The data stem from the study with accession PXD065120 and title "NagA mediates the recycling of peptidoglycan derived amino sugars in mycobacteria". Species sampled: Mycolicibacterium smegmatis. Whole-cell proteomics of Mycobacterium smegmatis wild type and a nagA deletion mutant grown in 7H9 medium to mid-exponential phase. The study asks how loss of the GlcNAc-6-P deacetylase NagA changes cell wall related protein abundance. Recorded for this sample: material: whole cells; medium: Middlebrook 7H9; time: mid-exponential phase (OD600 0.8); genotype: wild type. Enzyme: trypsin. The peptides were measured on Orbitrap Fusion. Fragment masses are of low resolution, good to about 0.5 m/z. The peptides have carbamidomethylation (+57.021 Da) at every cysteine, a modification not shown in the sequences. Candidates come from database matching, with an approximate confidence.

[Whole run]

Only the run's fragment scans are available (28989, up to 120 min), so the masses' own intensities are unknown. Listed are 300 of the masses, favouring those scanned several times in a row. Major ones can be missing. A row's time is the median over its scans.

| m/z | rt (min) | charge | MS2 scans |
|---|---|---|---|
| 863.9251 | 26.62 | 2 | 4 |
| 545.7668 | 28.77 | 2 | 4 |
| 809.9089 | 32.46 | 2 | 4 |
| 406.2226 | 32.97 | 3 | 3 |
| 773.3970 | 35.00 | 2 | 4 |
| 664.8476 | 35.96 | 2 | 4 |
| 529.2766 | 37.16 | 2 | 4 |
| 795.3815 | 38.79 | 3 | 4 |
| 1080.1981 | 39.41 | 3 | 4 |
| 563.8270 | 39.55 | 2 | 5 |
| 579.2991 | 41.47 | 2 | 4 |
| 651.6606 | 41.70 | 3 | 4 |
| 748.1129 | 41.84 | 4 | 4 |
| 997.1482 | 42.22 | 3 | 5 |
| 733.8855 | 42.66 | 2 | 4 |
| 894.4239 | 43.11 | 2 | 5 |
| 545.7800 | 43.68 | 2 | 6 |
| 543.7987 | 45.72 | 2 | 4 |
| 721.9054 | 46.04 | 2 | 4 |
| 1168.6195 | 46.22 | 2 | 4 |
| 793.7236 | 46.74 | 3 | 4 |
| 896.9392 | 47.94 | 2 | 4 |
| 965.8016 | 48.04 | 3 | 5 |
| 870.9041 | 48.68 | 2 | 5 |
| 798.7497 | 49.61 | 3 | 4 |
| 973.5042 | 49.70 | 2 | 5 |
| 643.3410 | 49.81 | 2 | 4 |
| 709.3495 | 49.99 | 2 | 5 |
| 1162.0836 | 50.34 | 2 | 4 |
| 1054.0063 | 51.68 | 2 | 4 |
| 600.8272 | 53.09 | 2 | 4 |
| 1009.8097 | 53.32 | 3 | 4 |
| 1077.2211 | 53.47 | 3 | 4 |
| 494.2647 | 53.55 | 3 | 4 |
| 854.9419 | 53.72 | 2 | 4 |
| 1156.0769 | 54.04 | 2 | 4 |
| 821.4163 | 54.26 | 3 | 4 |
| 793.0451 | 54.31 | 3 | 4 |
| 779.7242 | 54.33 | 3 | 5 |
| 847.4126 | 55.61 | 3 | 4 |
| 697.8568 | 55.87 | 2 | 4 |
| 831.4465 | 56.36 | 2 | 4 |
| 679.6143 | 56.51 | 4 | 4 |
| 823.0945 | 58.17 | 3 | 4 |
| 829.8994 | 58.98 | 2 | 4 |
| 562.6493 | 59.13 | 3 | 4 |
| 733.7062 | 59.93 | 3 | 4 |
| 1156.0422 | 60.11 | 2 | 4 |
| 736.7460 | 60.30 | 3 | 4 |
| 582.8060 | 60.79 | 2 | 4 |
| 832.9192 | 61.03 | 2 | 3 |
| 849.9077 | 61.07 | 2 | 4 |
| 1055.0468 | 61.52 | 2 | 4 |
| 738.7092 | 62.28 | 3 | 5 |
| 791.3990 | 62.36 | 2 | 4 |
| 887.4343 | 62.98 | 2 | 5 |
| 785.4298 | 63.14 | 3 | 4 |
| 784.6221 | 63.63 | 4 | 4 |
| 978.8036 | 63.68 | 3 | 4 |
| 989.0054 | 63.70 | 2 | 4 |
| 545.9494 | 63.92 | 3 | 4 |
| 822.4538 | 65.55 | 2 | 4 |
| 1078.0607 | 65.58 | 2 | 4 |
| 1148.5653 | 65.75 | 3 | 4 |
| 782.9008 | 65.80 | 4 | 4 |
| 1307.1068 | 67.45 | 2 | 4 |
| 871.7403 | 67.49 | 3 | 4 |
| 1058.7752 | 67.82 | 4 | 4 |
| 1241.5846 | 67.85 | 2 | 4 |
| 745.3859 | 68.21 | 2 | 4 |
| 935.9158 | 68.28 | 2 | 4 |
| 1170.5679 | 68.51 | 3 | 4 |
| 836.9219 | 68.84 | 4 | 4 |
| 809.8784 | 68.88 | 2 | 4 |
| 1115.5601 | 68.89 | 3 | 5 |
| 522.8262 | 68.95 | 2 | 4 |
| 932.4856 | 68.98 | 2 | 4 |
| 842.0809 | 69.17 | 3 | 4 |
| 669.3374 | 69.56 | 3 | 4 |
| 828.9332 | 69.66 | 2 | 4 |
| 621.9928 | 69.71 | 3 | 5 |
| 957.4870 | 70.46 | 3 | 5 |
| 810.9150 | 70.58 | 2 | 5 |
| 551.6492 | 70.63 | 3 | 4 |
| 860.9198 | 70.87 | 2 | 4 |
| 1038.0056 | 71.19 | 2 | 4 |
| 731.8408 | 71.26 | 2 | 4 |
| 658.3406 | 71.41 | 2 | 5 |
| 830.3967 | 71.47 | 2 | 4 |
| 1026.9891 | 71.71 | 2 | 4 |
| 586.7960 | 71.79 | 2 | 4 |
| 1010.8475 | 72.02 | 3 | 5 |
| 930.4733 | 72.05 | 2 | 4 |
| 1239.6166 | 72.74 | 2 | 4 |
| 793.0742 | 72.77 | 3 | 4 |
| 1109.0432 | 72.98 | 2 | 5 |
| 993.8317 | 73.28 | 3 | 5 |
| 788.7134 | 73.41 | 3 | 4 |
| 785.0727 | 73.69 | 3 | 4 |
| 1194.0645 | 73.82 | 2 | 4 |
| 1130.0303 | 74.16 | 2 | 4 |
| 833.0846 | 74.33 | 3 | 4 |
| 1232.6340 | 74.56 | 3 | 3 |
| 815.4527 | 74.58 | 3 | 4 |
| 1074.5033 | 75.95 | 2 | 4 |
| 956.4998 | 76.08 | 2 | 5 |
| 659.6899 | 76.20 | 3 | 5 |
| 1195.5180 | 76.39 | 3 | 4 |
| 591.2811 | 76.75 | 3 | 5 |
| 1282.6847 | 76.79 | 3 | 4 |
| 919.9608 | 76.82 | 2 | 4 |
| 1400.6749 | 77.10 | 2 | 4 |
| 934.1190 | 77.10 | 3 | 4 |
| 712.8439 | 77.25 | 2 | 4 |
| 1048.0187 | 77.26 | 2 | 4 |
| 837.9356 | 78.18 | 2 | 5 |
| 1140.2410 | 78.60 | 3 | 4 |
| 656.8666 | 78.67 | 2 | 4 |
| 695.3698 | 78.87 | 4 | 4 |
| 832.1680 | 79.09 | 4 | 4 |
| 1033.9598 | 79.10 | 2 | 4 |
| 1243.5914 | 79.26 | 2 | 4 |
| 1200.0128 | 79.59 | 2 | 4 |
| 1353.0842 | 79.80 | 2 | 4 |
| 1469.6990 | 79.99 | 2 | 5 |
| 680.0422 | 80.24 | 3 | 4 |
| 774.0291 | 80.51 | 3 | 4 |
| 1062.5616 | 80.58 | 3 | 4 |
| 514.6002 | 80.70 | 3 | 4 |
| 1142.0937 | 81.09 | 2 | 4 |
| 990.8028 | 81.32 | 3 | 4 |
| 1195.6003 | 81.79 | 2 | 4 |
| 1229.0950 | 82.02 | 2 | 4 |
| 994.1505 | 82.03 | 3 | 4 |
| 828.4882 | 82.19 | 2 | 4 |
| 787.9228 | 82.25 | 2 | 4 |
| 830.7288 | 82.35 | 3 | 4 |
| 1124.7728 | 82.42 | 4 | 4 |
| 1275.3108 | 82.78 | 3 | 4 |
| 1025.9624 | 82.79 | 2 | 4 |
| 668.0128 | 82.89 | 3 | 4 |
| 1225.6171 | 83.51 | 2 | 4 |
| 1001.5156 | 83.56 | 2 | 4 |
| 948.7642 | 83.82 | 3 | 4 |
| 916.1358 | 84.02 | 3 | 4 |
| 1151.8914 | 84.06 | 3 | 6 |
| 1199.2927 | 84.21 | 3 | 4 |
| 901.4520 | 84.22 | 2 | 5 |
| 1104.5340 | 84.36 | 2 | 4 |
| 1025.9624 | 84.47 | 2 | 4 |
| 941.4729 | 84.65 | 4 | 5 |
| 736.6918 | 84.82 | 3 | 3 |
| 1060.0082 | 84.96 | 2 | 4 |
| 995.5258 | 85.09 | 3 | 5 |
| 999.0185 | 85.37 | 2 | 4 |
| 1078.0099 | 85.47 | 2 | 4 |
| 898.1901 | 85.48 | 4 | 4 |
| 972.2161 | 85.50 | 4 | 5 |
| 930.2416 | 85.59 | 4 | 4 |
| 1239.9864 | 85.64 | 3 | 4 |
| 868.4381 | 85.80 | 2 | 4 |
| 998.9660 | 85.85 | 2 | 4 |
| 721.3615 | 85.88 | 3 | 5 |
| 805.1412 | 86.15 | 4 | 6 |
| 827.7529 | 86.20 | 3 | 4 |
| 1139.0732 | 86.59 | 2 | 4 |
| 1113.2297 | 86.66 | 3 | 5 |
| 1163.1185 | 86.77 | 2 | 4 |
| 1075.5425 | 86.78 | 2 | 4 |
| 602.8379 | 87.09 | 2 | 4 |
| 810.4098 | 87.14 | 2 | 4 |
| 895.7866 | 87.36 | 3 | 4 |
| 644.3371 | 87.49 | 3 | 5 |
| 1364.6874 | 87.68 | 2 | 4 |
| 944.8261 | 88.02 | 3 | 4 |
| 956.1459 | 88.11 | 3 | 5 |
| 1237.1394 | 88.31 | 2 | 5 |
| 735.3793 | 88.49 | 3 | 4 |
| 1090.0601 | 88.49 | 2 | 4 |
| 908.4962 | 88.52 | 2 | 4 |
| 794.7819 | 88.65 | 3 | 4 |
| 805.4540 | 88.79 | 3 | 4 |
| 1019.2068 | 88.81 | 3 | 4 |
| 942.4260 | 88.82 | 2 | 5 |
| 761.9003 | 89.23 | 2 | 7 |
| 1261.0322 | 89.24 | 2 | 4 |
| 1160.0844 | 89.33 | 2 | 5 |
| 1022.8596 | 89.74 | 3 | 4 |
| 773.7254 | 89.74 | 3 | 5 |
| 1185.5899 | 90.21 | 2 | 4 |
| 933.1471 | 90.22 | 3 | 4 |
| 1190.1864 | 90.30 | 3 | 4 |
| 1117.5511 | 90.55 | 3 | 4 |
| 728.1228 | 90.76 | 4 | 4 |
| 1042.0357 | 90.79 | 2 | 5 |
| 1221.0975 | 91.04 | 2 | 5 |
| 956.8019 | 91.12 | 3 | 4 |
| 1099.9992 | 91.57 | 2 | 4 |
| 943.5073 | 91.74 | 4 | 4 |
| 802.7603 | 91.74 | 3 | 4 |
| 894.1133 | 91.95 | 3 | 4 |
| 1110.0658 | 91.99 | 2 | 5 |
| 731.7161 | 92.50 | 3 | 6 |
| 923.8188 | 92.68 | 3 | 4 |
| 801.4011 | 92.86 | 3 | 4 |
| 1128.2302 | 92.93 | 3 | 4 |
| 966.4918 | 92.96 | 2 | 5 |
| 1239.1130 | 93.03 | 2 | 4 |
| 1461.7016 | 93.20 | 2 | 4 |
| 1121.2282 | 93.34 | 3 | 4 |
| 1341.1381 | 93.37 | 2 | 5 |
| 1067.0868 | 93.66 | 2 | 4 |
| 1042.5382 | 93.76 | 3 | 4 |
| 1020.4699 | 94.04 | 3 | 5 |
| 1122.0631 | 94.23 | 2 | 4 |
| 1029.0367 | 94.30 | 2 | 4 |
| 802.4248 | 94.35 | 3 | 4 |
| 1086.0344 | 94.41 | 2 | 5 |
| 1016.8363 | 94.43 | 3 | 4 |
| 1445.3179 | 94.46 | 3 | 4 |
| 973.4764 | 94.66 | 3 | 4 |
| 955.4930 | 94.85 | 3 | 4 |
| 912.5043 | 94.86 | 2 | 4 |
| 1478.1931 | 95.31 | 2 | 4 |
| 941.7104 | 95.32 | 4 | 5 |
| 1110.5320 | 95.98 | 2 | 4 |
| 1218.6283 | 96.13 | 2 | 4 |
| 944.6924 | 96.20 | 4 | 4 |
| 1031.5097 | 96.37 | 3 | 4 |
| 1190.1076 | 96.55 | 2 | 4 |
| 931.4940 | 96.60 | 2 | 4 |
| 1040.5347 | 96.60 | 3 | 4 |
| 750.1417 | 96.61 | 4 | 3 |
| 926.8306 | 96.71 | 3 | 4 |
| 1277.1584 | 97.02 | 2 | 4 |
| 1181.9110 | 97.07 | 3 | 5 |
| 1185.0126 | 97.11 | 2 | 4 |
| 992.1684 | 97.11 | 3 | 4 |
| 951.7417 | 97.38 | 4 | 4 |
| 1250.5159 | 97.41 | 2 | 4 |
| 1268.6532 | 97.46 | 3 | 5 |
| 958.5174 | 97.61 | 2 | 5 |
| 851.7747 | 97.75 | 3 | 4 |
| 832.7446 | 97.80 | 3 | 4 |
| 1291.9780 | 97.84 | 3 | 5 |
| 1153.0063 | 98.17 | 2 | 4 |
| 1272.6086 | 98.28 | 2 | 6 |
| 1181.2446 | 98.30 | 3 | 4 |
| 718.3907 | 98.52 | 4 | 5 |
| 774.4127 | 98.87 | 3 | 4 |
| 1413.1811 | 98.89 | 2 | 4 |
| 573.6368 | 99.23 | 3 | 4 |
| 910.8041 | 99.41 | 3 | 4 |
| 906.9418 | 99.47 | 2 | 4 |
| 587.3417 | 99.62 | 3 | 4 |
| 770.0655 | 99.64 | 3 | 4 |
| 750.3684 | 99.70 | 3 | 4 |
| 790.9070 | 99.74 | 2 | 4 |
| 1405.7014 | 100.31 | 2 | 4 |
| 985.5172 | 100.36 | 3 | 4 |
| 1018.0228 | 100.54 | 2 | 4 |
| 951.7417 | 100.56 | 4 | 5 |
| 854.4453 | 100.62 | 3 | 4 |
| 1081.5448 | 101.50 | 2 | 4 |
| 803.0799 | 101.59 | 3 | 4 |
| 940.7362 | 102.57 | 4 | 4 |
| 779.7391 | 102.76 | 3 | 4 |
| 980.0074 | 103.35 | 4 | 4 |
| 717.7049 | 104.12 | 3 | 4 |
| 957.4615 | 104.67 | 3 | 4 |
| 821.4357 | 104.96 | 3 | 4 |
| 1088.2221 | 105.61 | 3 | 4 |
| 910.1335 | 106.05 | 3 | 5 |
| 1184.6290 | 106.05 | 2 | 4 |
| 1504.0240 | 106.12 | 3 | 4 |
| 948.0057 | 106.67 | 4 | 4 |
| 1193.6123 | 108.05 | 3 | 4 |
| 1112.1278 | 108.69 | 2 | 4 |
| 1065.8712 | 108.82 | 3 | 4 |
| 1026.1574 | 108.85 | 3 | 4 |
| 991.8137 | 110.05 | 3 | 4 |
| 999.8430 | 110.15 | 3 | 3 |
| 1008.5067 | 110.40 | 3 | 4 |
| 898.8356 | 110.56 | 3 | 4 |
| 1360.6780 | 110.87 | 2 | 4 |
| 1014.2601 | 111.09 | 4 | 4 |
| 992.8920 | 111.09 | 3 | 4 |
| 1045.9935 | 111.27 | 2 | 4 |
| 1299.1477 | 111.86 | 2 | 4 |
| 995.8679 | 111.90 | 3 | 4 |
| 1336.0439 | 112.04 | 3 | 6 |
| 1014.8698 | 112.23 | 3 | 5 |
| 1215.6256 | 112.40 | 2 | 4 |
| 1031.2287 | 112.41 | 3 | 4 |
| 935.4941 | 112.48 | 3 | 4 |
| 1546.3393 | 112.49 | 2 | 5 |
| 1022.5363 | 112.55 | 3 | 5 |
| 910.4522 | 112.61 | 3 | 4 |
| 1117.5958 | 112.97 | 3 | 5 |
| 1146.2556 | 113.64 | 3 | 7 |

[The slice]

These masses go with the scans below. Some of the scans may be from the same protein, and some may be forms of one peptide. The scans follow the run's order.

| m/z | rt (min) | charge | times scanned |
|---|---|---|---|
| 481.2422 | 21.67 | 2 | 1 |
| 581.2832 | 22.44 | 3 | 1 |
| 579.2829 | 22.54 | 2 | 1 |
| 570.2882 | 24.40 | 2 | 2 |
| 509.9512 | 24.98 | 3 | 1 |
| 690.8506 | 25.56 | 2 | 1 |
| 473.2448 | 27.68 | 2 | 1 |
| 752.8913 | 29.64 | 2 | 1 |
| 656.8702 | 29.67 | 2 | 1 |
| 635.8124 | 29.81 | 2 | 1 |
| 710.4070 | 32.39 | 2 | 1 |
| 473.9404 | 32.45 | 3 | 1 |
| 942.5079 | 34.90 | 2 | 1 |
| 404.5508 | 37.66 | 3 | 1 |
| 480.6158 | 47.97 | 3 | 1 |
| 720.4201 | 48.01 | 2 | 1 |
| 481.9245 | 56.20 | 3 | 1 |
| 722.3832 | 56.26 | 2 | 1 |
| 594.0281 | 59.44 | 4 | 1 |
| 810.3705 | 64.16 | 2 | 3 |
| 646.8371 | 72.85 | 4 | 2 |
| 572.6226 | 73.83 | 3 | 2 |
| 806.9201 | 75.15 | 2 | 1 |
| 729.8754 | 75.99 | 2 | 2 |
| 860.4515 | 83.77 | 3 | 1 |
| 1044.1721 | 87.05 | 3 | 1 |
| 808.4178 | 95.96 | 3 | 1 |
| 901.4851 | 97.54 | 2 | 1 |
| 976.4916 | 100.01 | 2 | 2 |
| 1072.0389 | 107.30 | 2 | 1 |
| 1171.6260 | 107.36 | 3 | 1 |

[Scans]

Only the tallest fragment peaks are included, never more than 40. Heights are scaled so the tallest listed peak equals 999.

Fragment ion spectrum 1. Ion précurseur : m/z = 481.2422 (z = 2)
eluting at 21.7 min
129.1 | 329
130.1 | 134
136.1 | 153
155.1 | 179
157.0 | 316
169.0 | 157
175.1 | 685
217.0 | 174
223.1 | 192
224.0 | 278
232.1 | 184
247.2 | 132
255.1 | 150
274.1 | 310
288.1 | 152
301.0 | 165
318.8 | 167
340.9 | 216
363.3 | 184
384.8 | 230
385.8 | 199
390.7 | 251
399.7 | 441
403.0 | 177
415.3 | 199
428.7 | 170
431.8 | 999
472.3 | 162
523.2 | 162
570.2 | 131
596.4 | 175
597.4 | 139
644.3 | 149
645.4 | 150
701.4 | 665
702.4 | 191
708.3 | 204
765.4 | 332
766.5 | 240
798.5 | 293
Putative peptide: VPGSAM[Oxidation]EVR (0.99)
Assignments: 175.1 is y1, 274.1 is y2, 403.0 is y3, 708.3 is y6, 765.4 is y7, 431.8 is y8 2+, 157.0 is y1-H2O, 169.0 is a2, 472.3 is precursor-H2O 2+

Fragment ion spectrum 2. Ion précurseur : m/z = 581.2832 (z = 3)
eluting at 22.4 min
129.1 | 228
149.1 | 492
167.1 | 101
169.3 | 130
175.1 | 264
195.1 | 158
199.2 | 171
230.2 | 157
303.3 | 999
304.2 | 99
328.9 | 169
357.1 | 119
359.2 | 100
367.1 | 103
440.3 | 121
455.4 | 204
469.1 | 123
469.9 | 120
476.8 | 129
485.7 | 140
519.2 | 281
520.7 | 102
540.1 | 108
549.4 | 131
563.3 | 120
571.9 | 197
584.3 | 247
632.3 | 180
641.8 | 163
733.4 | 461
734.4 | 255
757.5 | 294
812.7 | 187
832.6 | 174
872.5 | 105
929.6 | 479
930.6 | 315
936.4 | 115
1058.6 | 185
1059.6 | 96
Putative peptide: TQDDSHEPVTITDKR (0.99)
Assignments: 175.1 is y1, 303.3 is y2, 632.3 is y5, 733.4 is y6, 832.6 is y7, 929.6 is y8, 1058.6 is y9, 641.8 is y11 2+, 230.2 is b2, 519.2 is y4 or a5, 734.4 is y6 isotope, 930.6 is y8 isotope, 1059.6 is y9 isotope

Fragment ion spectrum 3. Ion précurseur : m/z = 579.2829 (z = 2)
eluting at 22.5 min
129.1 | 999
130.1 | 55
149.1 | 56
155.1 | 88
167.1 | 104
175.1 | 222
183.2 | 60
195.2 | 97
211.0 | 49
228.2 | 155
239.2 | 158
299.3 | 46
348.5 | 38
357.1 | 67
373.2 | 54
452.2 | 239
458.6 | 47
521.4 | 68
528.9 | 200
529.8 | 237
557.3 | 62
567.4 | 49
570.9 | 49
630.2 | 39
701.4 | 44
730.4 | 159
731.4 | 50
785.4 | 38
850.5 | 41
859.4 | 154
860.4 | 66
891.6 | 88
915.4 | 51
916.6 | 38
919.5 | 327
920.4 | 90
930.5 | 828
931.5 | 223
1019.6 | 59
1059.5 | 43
Putative peptide: VKAEYDNYR (0.99)
Assignments: 175.1 is y1, 452.2 is y3, 567.4 is y4, 730.4 is y5, 859.4 is y6, 930.5 is y7, 529.8 is y8 2+, 228.2 is b2, 299.3 is b3, 211.0 is b2-NH3, 731.4 is y5 isotope, 860.4 is y6 isotope, 931.5 is y7 isotope

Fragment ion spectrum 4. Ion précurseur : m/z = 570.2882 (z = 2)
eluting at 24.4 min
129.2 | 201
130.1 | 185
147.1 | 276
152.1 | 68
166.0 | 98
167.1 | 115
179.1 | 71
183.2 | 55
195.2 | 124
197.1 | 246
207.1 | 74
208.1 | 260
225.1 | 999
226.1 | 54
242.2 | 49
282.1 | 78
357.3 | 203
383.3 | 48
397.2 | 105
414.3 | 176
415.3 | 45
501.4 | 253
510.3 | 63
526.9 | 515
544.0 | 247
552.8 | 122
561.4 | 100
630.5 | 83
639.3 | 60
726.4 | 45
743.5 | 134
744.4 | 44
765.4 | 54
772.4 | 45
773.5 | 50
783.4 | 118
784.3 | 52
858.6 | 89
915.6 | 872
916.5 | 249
Putative peptide: SHGDLESGPLK (0.99)
Assignments: 147.1 is y1, 357.3 is y3, 414.3 is y4, 501.4 is y5, 630.5 is y6, 743.5 is y7, 858.6 is y8, 915.6 is y9, 526.9 is y10 2+, 225.1 is b2, 282.1 is b3, 397.2 is b4, 510.3 is b5, 639.3 is b6, 783.4 is b8, 129.2 is y1-H2O, 207.1 is b2-H2O, 208.1 is b2-NH3, 765.4 is b8-H2O, 197.1 is a2, 561.4 is precursor-H2O 2+, 415.3 is y4 isotope, 744.4 is y7 isotope, 784.3 is b8 isotope, 916.5 is y9 isotope

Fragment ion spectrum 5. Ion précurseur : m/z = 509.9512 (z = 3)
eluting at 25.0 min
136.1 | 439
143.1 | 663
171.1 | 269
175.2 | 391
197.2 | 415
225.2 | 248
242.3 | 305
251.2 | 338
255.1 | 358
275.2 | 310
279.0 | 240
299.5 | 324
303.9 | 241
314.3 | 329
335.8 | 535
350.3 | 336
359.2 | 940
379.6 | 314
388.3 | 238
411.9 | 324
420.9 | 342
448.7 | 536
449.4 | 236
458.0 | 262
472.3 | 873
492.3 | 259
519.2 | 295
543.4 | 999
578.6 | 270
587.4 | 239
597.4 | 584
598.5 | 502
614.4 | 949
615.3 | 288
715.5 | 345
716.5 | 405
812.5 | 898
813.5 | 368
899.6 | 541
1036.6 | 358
Putative peptide: AAVLHHSPTAAISPR (0.99)
Assignments: 175.2 is y1, 359.2 is y3, 472.3 is y4, 543.4 is y5, 614.4 is y6, 715.5 is y7, 812.5 is y8, 899.6 is y9, 1036.6 is y10, 519.2 is y10 2+, 587.4 is y11 2+, 143.1 is b2, 242.3 is b3, 492.3 is b5, 716.5 is b7, 458.0 is b9 2+, 578.6 is y11-H2O 2+, 225.2 is b3-NH3, 615.3 is y6 isotope

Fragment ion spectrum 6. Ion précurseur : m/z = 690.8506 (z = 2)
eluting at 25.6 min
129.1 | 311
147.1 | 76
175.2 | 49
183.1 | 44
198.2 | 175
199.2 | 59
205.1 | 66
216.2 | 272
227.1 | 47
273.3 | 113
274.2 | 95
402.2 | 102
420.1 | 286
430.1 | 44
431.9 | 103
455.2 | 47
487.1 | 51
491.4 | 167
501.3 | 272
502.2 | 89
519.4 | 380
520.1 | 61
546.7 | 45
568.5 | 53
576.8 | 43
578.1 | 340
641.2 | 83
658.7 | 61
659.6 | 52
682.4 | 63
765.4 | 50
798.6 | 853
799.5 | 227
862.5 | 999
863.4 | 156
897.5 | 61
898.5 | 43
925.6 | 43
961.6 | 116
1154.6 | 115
Against scan 1, the neutral mass is about 419.22 Da heavier. The peaks in common include scan 1's y1, y7 and y8 2+.
Putative peptide: FGSKVPGSAM[Oxidation]EVR (0.99)
Assignments: 175.2 is y1, 765.4 is y7, 862.5 is y8, 431.9 is y8 2+, 961.6 is y9, 205.1 is b2, 420.1 is b4, 519.4 is b5, 402.2 is b4-H2O, 501.3 is b5-H2O, 491.4 is a5, 863.4 is y8 isotope

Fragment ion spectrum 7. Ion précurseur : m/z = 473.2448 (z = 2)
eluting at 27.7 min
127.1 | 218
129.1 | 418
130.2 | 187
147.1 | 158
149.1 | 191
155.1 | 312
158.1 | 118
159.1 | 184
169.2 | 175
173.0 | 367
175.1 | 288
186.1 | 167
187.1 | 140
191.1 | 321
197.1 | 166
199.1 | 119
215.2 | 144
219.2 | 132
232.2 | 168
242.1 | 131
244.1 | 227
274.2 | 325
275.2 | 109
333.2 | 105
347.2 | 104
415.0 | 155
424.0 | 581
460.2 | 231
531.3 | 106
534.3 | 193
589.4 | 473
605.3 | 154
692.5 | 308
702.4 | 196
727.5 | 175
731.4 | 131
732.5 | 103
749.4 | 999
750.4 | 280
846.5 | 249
Compared with scan 1, the neutral mass is about 15.99 Da lighter. Shared peaks include scan 1's y1 and y2. Shifted by that mass, divided by the ion's charge: that scan's y6 to 692.5, y7 to 749.4, y8 2+ to 424.0.
Putative peptide: VPGSAMEVR (0.99)
Assignments: 175.1 is y1, 274.2 is y2, 534.3 is y4, 605.3 is y5, 692.5 is y6, 749.4 is y7, 846.5 is y8, 424.0 is y8 2+, 197.1 is b2, 731.4 is y7-H2O, 169.2 is a2, 750.4 is y7 isotope

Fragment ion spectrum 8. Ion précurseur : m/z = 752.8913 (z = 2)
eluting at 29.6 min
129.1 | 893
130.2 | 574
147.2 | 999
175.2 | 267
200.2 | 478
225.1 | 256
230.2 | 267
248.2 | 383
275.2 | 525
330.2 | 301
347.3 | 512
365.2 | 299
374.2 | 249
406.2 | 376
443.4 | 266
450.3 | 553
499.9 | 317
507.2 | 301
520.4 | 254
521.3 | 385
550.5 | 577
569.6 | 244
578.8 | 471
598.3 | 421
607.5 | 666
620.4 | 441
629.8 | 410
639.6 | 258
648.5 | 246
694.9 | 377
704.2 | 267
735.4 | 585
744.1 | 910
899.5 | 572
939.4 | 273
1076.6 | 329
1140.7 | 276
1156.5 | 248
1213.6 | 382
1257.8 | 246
Putative peptide: HFRDLTEVTGTTK (0.99)
Assignments: 147.2 is y1, 248.2 is y2, 406.2 is y4, 507.2 is y5, 735.4 is y7, 899.5 is b7, 450.3 is b7 2+, 499.9 is b8 2+, 550.5 is b9 2+, 1156.5 is b10, 578.8 is b10 2+, 1257.8 is b11, 129.1 is y1-H2O, 230.2 is y2-H2O, 744.1 is precursor-H2O 2+

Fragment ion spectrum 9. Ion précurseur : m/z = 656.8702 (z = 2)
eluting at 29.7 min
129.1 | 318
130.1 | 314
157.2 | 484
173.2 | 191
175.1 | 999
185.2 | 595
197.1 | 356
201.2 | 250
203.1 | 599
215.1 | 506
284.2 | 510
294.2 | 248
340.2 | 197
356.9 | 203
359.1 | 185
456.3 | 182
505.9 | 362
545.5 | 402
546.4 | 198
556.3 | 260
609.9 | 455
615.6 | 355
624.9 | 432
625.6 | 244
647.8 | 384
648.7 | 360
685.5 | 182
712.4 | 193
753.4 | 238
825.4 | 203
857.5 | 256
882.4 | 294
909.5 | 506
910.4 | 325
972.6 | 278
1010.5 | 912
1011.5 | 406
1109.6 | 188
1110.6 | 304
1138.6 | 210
Putative peptide: ALRDQQLIAER (0.99)
Assignments: 175.1 is y1, 857.5 is y7, 972.6 is y8, 185.2 is b2, 456.3 is b4, 712.4 is b6, 825.4 is b7, 1138.6 is b10, 157.2 is a2, 647.8 is precursor-H2O 2+

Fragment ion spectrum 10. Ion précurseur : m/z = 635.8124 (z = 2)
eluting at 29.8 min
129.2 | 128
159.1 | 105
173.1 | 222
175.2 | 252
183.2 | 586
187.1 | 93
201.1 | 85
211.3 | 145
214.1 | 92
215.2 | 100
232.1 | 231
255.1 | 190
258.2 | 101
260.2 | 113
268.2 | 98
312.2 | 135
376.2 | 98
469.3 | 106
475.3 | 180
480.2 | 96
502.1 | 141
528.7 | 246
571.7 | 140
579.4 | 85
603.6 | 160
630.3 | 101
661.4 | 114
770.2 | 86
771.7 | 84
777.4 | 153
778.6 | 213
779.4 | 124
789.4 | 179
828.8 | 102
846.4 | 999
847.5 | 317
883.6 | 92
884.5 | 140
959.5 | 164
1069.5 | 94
Putative peptide: VDPIGGAADYHR (0.99)
Assignments: 175.2 is y1, 475.3 is y3, 661.4 is y5, 789.4 is y7, 846.4 is y8, 480.2 is y9 2+, 528.7 is y10 2+, 215.2 is b2, 187.1 is a2, 312.2 is b3 or y2, 959.5 is y9 or b10, 847.5 is y8 isotope

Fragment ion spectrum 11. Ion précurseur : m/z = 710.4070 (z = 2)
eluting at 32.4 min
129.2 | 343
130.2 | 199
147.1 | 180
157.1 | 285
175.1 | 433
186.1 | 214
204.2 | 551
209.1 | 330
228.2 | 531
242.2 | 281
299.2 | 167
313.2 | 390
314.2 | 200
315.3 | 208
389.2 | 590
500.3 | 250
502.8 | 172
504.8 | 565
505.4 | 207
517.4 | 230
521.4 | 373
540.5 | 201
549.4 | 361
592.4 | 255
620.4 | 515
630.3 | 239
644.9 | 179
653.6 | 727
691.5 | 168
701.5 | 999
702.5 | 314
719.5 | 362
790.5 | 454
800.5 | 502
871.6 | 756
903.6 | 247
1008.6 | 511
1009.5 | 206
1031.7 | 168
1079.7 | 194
Putative peptide: VGALAHAVALQGQGK (0.99)
Assignments: 147.1 is y1, 204.2 is y2, 389.2 is y4, 517.4 is y5, 630.3 is y6, 800.5 is y8, 871.6 is y9, 1008.6 is y10, 504.8 is y10 2+, 1079.7 is y11, 540.5 is y11 2+, 157.1 is b2, 228.2 is b3, 549.4 is b6, 620.4 is b7, 719.5 is b8, 790.5 is b9, 903.6 is b10, 1031.7 is b11, 186.1 is y2-H2O, 315.3 is y3-NH3, 500.3 is y5-NH3, 129.2 is a2, 521.4 is a6, 691.5 is a8, 1009.5 is y10 isotope

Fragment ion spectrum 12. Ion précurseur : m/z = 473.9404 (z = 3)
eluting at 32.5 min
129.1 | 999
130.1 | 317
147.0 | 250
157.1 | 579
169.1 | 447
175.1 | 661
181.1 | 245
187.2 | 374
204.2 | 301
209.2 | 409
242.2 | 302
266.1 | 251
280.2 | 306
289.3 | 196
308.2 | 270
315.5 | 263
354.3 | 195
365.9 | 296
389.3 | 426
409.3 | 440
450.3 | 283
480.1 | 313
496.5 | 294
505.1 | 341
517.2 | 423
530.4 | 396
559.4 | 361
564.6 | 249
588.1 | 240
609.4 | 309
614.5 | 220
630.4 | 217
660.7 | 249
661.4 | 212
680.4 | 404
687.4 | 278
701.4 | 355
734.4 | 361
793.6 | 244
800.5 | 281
Same neutral mass as scan 11, at another charge and at about the same time. The peaks in common include that scan's b2, y1, y2, y4, y5, y6, y8 and y10 2+.
Putative peptide: VGALAHAVALQGQGK (0.99)
Assignments: 147.0 is y1, 204.2 is y2, 389.3 is y4, 517.2 is y5, 630.4 is y6, 701.4 is y7, 800.5 is y8, 505.1 is y10 2+, 157.1 is b2, 129.1 is a2 or y1-H2O

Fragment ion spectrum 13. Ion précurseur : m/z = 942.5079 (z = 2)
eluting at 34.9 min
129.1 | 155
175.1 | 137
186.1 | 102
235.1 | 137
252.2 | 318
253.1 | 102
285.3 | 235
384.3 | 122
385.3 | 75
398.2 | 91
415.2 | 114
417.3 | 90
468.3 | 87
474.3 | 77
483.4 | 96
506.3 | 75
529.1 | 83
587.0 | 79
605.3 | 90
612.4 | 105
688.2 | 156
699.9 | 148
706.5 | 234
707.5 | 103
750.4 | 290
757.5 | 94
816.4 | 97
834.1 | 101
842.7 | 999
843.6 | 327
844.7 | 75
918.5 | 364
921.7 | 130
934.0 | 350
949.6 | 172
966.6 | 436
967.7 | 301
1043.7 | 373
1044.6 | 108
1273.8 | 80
Putative peptide: AEPVAHTPDPTRPLAGVR (0.90)
Assignments: 175.1 is y1, 612.4 is y6, 966.6 is y9, 842.7 is y16 2+, 468.3 is b5, 605.3 is b6, 706.5 is b7, 918.5 is b9, 384.3 is y4-H2O, 750.4 is y7-H2O, 949.6 is y9-NH3, 699.9 is y13-H2O 2+, 707.5 is b7 isotope, 967.7 is y9 isotope

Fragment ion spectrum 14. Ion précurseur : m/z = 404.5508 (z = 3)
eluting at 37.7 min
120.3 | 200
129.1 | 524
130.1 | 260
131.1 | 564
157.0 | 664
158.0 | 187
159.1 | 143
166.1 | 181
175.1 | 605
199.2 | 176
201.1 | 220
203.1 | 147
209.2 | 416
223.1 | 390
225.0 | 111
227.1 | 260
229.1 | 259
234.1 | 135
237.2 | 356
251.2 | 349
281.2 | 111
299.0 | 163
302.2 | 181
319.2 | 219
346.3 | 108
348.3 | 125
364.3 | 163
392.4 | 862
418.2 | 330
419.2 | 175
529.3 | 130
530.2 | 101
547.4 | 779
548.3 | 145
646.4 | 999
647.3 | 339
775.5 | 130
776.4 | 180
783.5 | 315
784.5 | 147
Putative peptide: SDLIHVEVSGR (0.99)
Assignments: 175.1 is y1, 319.2 is y3, 418.2 is y4, 547.4 is y5, 646.4 is y6, 783.5 is y7, 392.4 is y7 2+, 203.1 is b2, 157.0 is y1-H2O, 302.2 is y3-NH3, 529.3 is y5-H2O, 776.4 is b7-H2O, 548.3 is y5 isotope, 647.3 is y6 isotope, 784.5 is y7 isotope

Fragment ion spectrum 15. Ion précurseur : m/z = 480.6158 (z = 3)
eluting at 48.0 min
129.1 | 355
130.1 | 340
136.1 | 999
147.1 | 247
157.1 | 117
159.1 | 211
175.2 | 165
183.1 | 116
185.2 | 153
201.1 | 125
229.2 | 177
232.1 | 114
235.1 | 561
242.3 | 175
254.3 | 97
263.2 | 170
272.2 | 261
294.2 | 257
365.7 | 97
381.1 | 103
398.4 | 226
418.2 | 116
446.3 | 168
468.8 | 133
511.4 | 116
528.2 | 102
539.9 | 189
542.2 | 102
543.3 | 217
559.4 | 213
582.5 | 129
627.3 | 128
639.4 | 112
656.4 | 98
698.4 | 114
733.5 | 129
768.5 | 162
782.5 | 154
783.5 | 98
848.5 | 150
Putative peptide: IRQLQELLNNAK (0.99)
Assignments: 147.1 is y1, 446.3 is y4, 559.4 is y5, 398.4 is b3, 511.4 is b4, 639.4 is b5, 768.5 is b6, 129.1 is y1-H2O, 242.3 is a2

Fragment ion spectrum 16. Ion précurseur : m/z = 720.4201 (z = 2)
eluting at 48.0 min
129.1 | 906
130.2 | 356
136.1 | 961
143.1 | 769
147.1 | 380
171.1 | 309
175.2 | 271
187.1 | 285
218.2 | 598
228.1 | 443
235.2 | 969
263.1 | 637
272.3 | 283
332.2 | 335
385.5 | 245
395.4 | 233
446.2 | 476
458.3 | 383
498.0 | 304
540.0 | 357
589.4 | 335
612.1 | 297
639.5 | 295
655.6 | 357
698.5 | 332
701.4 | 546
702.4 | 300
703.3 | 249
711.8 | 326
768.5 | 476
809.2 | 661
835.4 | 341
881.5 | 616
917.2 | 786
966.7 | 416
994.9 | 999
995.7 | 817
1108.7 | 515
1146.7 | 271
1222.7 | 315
Same neutral mass as scan 15, at another charge and at about the same time. The peaks in common include that scan's b5, b6, y1 and y4.
Putative peptide: IRQLQELLNNAK (0.99)
Assignments: 147.1 is y1, 218.2 is y2, 332.2 is y3, 446.2 is y4, 639.5 is b5, 768.5 is b6, 881.5 is b7, 498.0 is b8 2+, 1108.7 is b9, 1222.7 is b10, 612.1 is b10 2+, 129.1 is y1-H2O, 711.8 is precursor-H2O 2+

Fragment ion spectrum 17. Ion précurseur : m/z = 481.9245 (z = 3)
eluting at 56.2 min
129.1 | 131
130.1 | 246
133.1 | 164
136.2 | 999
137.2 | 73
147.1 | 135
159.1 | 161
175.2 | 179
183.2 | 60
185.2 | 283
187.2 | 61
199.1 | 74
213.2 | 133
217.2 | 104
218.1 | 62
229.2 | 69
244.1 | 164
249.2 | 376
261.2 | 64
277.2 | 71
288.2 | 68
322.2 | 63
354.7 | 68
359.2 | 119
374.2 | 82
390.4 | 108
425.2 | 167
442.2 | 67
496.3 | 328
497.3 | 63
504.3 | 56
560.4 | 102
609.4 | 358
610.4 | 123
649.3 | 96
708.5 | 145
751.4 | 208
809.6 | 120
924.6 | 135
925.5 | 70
Putative peptide: YLDQDTVIAHLR (0.99)
Assignments: 175.2 is y1, 288.2 is y2, 425.2 is y3, 213.2 is y3 2+, 496.3 is y4, 609.4 is y5, 708.5 is y6, 354.7 is y6 2+, 809.6 is y7, 924.6 is y8, 277.2 is b2, 374.2 is b3-H2O, 249.2 is a2, 136.2 is Y immonium, 497.3 is y4 isotope, 610.4 is y5 isotope, 925.5 is y8 isotope

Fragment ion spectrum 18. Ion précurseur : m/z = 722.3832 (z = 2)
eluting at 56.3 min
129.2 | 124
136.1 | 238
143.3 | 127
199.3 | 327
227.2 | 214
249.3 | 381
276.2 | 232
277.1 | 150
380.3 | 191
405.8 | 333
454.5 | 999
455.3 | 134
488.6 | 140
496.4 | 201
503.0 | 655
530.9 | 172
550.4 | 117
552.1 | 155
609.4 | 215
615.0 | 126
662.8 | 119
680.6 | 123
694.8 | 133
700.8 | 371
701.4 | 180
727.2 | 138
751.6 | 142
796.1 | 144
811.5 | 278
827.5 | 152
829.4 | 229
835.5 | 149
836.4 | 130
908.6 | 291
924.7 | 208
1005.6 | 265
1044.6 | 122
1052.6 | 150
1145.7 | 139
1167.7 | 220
The same neutral mass as scan 17, in a different charge state and at about the same time. Recurring here: scan 17's y4, y5 and y8.
Putative peptide: YLDQDTVIAHLR (0.90)
Assignments: 496.4 is y4, 609.4 is y5, 924.7 is y8, 1052.6 is y9, 1167.7 is y10, 835.5 is b7, 249.3 is a2

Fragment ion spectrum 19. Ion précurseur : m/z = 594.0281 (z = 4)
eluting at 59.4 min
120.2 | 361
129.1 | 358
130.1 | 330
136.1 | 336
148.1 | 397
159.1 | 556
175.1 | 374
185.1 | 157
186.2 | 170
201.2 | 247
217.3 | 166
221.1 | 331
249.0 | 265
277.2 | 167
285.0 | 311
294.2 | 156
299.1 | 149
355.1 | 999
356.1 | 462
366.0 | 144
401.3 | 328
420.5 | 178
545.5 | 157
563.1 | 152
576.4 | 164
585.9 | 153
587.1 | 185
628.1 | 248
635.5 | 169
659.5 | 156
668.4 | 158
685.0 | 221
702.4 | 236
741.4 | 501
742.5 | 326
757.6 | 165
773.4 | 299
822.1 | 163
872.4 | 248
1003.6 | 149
Putative peptide: RHPDGLVWGHGWDESGWPER (0.90)
Assignments: 175.1 is y1, 401.3 is y3, 201.2 is y3 2+, 587.1 is y4, 294.2 is b2, 563.1 is b5, 757.6 is b13 2+, 822.1 is b14 2+, 277.2 is b2-NH3, 129.1 is a1, 159.1 is W immonium

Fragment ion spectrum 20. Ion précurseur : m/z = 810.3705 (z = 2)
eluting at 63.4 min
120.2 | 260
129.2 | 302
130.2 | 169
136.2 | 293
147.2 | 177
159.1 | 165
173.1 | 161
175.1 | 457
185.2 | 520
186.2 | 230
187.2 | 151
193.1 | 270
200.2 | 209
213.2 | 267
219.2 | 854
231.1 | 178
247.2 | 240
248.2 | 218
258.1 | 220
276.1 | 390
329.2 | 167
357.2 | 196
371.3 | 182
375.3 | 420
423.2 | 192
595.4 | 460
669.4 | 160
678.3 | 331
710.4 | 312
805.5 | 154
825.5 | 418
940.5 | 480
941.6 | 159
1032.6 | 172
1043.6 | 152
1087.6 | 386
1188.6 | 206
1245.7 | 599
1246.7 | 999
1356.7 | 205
Putative peptide: FVQGTFDDDTAFTR (0.99)
Assignments: 175.1 is y1, 276.1 is y2, 423.2 is y3, 595.4 is y5, 710.4 is y6, 825.5 is y7, 940.5 is y8, 1087.6 is y9, 1188.6 is y10, 1245.7 is y11, 247.2 is b2, 375.3 is b3, 258.1 is y2-H2O, 1356.7 is y12-NH3, 357.2 is b3-H2O, 219.2 is a2, 941.6 is y8 isotope

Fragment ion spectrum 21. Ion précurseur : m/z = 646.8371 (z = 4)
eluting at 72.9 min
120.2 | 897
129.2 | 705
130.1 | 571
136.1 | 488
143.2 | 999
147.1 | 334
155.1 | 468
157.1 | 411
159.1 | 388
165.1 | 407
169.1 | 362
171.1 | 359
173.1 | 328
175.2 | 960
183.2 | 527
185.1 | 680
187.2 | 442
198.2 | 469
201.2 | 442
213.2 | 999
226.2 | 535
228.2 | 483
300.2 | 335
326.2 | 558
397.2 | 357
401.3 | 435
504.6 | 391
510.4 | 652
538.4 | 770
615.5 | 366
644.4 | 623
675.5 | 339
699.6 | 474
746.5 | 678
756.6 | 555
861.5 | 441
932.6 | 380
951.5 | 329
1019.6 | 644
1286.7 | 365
Putative peptide: AVPDLAGASGFSPQGPLSADAHHLIR (0.90)
Assignments: 175.2 is y1, 401.3 is y3, 201.2 is y3 2+, 538.4 is y4, 675.5 is y5, 746.5 is y6, 861.5 is y7, 932.6 is y8, 1019.6 is y9, 510.4 is y9 2+, 615.5 is y11 2+, 1286.7 is y12, 756.6 is y14 2+, 171.1 is b2, 157.1 is y1-H2O, 143.2 is a2, 120.2 is F immonium

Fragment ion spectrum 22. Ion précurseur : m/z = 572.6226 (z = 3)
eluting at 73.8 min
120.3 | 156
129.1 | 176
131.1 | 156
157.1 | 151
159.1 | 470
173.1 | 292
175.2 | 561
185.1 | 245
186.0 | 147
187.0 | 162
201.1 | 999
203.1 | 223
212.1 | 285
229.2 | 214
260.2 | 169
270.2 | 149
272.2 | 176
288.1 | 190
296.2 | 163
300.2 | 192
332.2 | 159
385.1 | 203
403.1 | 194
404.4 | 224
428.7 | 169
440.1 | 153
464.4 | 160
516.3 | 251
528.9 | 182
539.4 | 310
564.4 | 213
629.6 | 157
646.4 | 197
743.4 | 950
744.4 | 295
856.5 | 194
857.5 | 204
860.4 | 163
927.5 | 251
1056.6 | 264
Putative peptide: ASAEVMAEAIGFHLNR (0.99)
Assignments: 175.2 is y1, 539.4 is y4, 270.2 is y4 2+, 743.4 is y6, 856.5 is y7, 927.5 is y8, 464.4 is y8 2+, 1056.6 is y9, 528.9 is y9 2+, 564.4 is y10 2+, 159.1 is b2, 860.4 is b9, 157.1 is y1-H2O, 272.2 is y2-NH3, 212.1 is b3-H2O, 440.1 is b5-H2O, 131.1 is a2, 744.4 is y6 isotope

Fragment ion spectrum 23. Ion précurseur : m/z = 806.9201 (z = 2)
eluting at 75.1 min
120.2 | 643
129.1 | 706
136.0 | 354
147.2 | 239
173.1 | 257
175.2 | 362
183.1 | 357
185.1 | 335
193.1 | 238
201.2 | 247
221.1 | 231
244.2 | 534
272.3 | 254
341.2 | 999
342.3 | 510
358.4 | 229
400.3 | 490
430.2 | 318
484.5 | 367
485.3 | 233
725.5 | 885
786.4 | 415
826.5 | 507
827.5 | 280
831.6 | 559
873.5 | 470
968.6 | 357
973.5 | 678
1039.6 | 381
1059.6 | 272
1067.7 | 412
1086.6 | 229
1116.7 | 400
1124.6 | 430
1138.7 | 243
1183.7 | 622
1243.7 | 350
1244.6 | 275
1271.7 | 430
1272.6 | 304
Putative peptide: VTDNPLFTPLDQPR (0.99)
Assignments: 175.2 is y1, 272.3 is y2, 400.3 is y3, 725.5 is y6, 826.5 is y7, 973.5 is y8, 1086.6 is y9, 1183.7 is y10, 201.2 is b2, 430.2 is b4, 183.1 is b2-H2O, 173.1 is a2, 120.2 is F immonium, 827.5 is y7 isotope

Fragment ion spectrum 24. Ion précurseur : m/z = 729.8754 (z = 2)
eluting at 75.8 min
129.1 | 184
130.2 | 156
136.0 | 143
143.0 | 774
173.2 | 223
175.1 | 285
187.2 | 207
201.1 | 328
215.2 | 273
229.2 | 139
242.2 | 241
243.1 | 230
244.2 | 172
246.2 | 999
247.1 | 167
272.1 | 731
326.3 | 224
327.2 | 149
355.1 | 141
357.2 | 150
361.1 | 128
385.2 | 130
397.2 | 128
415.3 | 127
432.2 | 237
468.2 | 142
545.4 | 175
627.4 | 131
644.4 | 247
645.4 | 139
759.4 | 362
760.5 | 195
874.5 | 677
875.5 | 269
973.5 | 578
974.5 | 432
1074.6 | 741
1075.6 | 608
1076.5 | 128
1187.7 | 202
Putative peptide: AAELTVDDVIADAR (0.99)
Assignments: 175.1 is y1, 246.2 is y2, 361.1 is y3, 432.2 is y4, 545.4 is y5, 644.4 is y6, 759.4 is y7, 874.5 is y8, 973.5 is y9, 1074.6 is y10, 1187.7 is y11, 143.0 is b2, 272.1 is b3, 385.2 is b4, 229.2 is y2-NH3, 415.3 is y4-NH3, 627.4 is y6-NH3, 468.2 is b5-H2O, 357.2 is a4, 760.5 is y7 isotope, 875.5 is y8 isotope, 974.5 is y9 isotope, 1075.6 is y10 isotope

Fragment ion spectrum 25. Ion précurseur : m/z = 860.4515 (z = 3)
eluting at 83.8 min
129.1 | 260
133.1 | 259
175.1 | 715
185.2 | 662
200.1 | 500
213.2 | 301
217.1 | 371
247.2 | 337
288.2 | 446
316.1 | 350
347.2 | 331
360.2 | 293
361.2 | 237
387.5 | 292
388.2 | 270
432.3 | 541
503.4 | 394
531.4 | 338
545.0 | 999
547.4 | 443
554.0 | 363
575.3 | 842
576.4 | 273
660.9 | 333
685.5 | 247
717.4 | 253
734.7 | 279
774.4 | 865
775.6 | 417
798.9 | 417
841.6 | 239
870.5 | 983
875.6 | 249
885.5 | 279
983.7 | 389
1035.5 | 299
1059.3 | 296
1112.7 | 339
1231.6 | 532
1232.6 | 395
Putative peptide: RAPHLPFDATMTEELGQNALVIR (0.99)
Assignments: 175.1 is y1, 288.2 is y2, 387.5 is y3, 685.5 is y6, 870.5 is y8, 983.7 is y9, 1112.7 is y10, 1059.3 is y19 2+, 575.3 is b5, 503.4 is b9 2+, 554.0 is b10 2+, 734.7 is b13 2+, 798.9 is b14 2+, 660.9 is b12-H2O 2+, 129.1 is a1, 200.1 is a2, 576.4 is b5 isotope

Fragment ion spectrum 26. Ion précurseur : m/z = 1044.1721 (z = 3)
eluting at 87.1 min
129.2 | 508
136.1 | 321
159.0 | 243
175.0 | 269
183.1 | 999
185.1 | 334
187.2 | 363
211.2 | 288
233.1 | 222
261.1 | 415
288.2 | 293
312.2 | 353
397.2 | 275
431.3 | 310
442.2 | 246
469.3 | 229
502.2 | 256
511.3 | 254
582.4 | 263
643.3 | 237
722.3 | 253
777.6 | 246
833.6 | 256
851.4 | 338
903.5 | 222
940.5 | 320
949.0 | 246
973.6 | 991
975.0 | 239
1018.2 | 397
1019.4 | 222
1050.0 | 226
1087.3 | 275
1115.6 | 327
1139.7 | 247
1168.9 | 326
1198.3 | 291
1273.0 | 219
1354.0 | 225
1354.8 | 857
Putative peptide: VDPIGGAADYHRWPVTDGGDSIYWAGLNK (0.90)
Assignments: 261.1 is y2, 431.3 is y4, 502.2 is y5, 851.4 is y7, 1018.2 is y18 2+, 1354.0 is y25 2+, 312.2 is b3, 397.2 is a4, 511.3 is a6, 136.1 is Y immonium, 159.0 is W immonium

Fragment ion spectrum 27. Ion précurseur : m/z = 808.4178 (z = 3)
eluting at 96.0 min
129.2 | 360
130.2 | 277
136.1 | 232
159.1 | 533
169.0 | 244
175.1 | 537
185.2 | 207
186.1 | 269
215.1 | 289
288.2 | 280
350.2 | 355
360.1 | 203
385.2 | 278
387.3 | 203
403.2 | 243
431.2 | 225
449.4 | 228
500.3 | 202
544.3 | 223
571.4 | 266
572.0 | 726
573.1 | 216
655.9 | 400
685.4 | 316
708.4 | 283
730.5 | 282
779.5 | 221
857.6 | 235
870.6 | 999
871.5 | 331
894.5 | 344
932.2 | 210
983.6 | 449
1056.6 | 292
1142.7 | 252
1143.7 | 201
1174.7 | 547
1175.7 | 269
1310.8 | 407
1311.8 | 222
Relative to scan 25, the neutral mass is about 156.10 Da lighter. Shared peaks include scan 25's y1, y2, y3, y6, y8 and y9.
Putative peptide: APHLPFDATMTEELGQNALVIR (0.90)
Assignments: 175.1 is y1, 288.2 is y2, 387.3 is y3, 500.3 is y4, 571.4 is y5, 685.4 is y6, 870.6 is y8, 983.6 is y9, 169.0 is b2, 871.5 is y8 isotope

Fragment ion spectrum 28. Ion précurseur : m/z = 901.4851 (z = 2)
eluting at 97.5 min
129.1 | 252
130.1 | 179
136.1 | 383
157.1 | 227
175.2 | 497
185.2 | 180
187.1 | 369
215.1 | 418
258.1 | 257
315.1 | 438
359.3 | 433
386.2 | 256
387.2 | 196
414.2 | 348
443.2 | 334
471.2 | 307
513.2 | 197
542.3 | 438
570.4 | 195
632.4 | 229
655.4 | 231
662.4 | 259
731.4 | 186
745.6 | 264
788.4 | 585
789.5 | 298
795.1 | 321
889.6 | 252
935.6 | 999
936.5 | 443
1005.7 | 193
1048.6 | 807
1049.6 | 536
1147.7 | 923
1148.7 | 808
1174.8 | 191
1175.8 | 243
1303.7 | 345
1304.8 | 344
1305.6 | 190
Putative peptide: IAGPCGVVIFGVTGDLAR (0.99)
Assignments: 175.2 is y1, 359.3 is y3, 632.4 is y6, 731.4 is y7, 788.4 is y8, 935.6 is y9, 1048.6 is y10, 1147.7 is y11, 1303.7 is y13, 185.2 is b2, 655.4 is b7, 513.2 is y5-H2O, 157.1 is a2 or y1-H2O, 789.5 is y8 isotope, 936.5 is y9 isotope, 1049.6 is y10 isotope, 1148.7 is y11 isotope, 1304.8 is y13 isotope

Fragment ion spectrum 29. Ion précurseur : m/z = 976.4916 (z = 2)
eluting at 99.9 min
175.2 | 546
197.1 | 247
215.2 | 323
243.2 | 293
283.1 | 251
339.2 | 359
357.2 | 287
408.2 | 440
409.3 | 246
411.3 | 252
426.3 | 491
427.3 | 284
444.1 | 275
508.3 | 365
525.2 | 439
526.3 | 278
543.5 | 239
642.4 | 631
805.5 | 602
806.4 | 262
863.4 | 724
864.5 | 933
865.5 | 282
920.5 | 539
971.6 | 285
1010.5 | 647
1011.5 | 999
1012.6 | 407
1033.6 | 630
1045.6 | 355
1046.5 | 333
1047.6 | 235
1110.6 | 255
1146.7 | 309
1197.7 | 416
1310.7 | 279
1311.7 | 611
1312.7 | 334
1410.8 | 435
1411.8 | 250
Putative peptide: ELNSVVNSVFPEESVFR (0.99)
Assignments: 175.2 is y1, 508.3 is y4, 863.4 is y7, 1010.5 is y8, 1310.7 is y11, 243.2 is b2, 357.2 is b3, 444.1 is b4, 642.4 is b6, 339.2 is b3-H2O, 426.3 is b4-H2O, 525.2 is b5-H2O, 215.2 is a2

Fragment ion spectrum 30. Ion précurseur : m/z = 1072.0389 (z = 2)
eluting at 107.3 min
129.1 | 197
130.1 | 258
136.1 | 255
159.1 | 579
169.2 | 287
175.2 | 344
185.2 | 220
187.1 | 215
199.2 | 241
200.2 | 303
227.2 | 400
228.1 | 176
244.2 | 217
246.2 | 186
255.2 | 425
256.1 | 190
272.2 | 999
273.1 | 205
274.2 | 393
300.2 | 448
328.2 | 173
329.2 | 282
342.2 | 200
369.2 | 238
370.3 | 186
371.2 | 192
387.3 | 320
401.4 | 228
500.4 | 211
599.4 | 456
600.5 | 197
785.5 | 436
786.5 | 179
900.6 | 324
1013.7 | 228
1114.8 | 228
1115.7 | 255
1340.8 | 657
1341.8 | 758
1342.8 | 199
Putative peptide: WLSWDDPETLDADVVILR (0.99)
Assignments: 175.2 is y1, 401.4 is y3, 500.4 is y4, 599.4 is y5, 785.5 is y7, 900.6 is y8, 1013.7 is y9, 1114.8 is y10, 1340.8 is y12, 300.2 is b2, 387.3 is b3, 369.2 is b3-H2O, 272.2 is a2, 600.5 is y5 isotope, 786.5 is y7 isotope

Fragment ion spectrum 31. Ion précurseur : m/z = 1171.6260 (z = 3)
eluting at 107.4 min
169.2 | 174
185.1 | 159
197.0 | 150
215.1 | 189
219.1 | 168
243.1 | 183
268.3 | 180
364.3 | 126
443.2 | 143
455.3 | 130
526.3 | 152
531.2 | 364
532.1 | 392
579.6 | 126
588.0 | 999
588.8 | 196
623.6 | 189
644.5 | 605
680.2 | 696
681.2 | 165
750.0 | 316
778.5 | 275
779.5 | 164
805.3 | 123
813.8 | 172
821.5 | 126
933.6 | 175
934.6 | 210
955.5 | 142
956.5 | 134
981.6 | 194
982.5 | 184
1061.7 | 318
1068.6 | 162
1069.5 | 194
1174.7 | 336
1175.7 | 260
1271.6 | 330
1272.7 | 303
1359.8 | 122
Putative peptide: DVIQNHLLQLLALTALEEPVSFSPHELQTEK (0.90)
Assignments: 981.6 is y8, 1068.6 is y9, 750.0 is y13 2+, 215.1 is b2, 933.6 is b8, 1061.7 is b9, 531.2 is b9 2+, 1174.7 is b10, 588.0 is b10 2+, 644.5 is b11 2+, 680.2 is b12 2+, 934.6 is b17-H2O 2+, 1175.7 is b10 isotope

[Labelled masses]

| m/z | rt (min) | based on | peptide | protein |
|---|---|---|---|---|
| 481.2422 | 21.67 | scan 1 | VPGSAM[Oxidation]EVR | zwf |
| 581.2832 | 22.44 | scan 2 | TQDDSHEPVTITDKR | grpE |
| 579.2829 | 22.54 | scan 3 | VKAEYDNYR | grpE |
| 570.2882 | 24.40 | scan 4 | SHGDLESGPLK | grpE |
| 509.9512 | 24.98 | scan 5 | AAVLHHSPTAAISPR | Amidohydrolase 3 (I7GCB4) |
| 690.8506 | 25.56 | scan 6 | FGSKVPGSAM[Oxidation]EVR | zwf |
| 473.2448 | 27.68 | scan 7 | VPGSAMEVR | zwf |
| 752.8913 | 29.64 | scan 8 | HFRDLTEVTGTTK | L-carnitine dehydratase/bile acid-inducible protein F (A0QV70) |
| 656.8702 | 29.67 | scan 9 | ALRDQQLIAER | grpE |
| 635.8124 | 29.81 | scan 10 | VDPIGGAADYHR | L-carnitine dehydratase/bile acid-inducible protein F (A0QV70) |
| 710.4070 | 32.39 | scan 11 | VGALAHAVALQGQGK | O-ureido-D-serine cyclo-ligase (I7G1A1) |
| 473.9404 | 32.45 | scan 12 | VGALAHAVALQGQGK | O-ureido-D-serine cyclo-ligase (I7G1A1) |
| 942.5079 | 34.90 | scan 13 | AEPVAHTPDPTRPLAGVR | L-carnitine dehydratase/bile acid-inducible protein F (A0QV70) |
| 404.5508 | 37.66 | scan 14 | SDLIHVEVSGR | L-carnitine dehydratase/bile acid-inducible protein F (A0QV70) |
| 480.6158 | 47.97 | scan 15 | IRQLQELLNNAK | greA |
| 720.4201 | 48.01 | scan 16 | IRQLQELLNNAK | greA |
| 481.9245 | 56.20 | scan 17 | YLDQDTVIAHLR | Amidohydrolase 3 (I7GCB4) |
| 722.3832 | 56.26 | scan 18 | YLDQDTVIAHLR | Amidohydrolase 3 (I7GCB4) |
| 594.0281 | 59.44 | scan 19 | RHPDGLVWGHGWDESGWPER | Amidohydrolase 3 (I7GCB4) |
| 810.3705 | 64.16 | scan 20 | FVQGTFDDDTAFTR | zwf |
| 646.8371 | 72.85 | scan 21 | AVPDLAGASGFSPQGPLSADAHHLIR | Amidohydrolase 3 (I7GCB4) |
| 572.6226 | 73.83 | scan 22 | ASAEVMAEAIGFHLNR | 23s ribosomal RNA methyltransferase (A0R432) |
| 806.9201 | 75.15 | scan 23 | VTDNPLFTPLDQPR | L-carnitine dehydratase/bile acid-inducible protein F (A0QV70) |
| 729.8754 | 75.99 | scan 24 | AAELTVDDVIADAR | 23s ribosomal RNA methyltransferase (A0R432) |
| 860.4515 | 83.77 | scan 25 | RAPHLPFDATMTEELGQNALVIR | zwf |
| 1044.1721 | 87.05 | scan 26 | VDPIGGAADYHRWPVTDGGDSIYWAGLNK | L-carnitine dehydratase/bile acid-inducible protein F (A0QV70) |
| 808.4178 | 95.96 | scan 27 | APHLPFDATMTEELGQNALVIR | zwf |
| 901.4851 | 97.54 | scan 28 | IAGPCGVVIFGVTGDLAR | zwf |
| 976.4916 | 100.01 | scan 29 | ELNSVVNSVFPEESVFR | zwf |
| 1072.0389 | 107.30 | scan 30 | WLSWDDPETLDADVVILR | O-ureido-D-serine cyclo-ligase (I7G1A1) |
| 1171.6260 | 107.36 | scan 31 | DVIQNHLLQLLALTALEEPVSFSPHELQTEK | zwf |

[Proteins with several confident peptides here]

- Scans 1, 6, 7, 20, 25, 27, 28, 29 and 31: 8 peptides of Glucose-6-phosphate 1-dehydrogenase (zwf, I7G198). These scans cover residues 27-44, 109-122, 189-205, 265-295, 383-405 and 416-428 of its 516 residues.
- Scans 2, 3, 4 and 9: 4 peptides of Protein GrpE (grpE, A0QQC9). These scans cover residues 2-16, 61-69, 72-82 and 103-113 of its 216 residues.
- Scans 5, 17, 18, 19 and 21: 4 peptides of Amidohydrolase 3 (MSMEI_3771, I7GCB4). These scans cover residues 96-115, 151-176, 291-302 and 429-443 of its 530 residues.
- Scans 8, 10, 13, 14, 23 and 26: 6 peptides of L-carnitine dehydratase/bile acid-inducible protein F (MSMEG_2468, A0QV70). These scans cover residues 2-19, 46-74, 122-132, 257-269 and 337-350 of its 411 residues.
- Scans 11, 12 and 30: 2 peptides of O-ureido-D-serine cyclo-ligase (MSMEI_3028, I7G1A1). These scans cover residues 44-61 and 155-169 of its 319 residues.
- Scans 22 and 24: 2 peptides of 23s ribosomal RNA methyltransferase (MSMEG_5687, A0R432). These scans cover residues 88-103 and 112-125 of its 277 residues.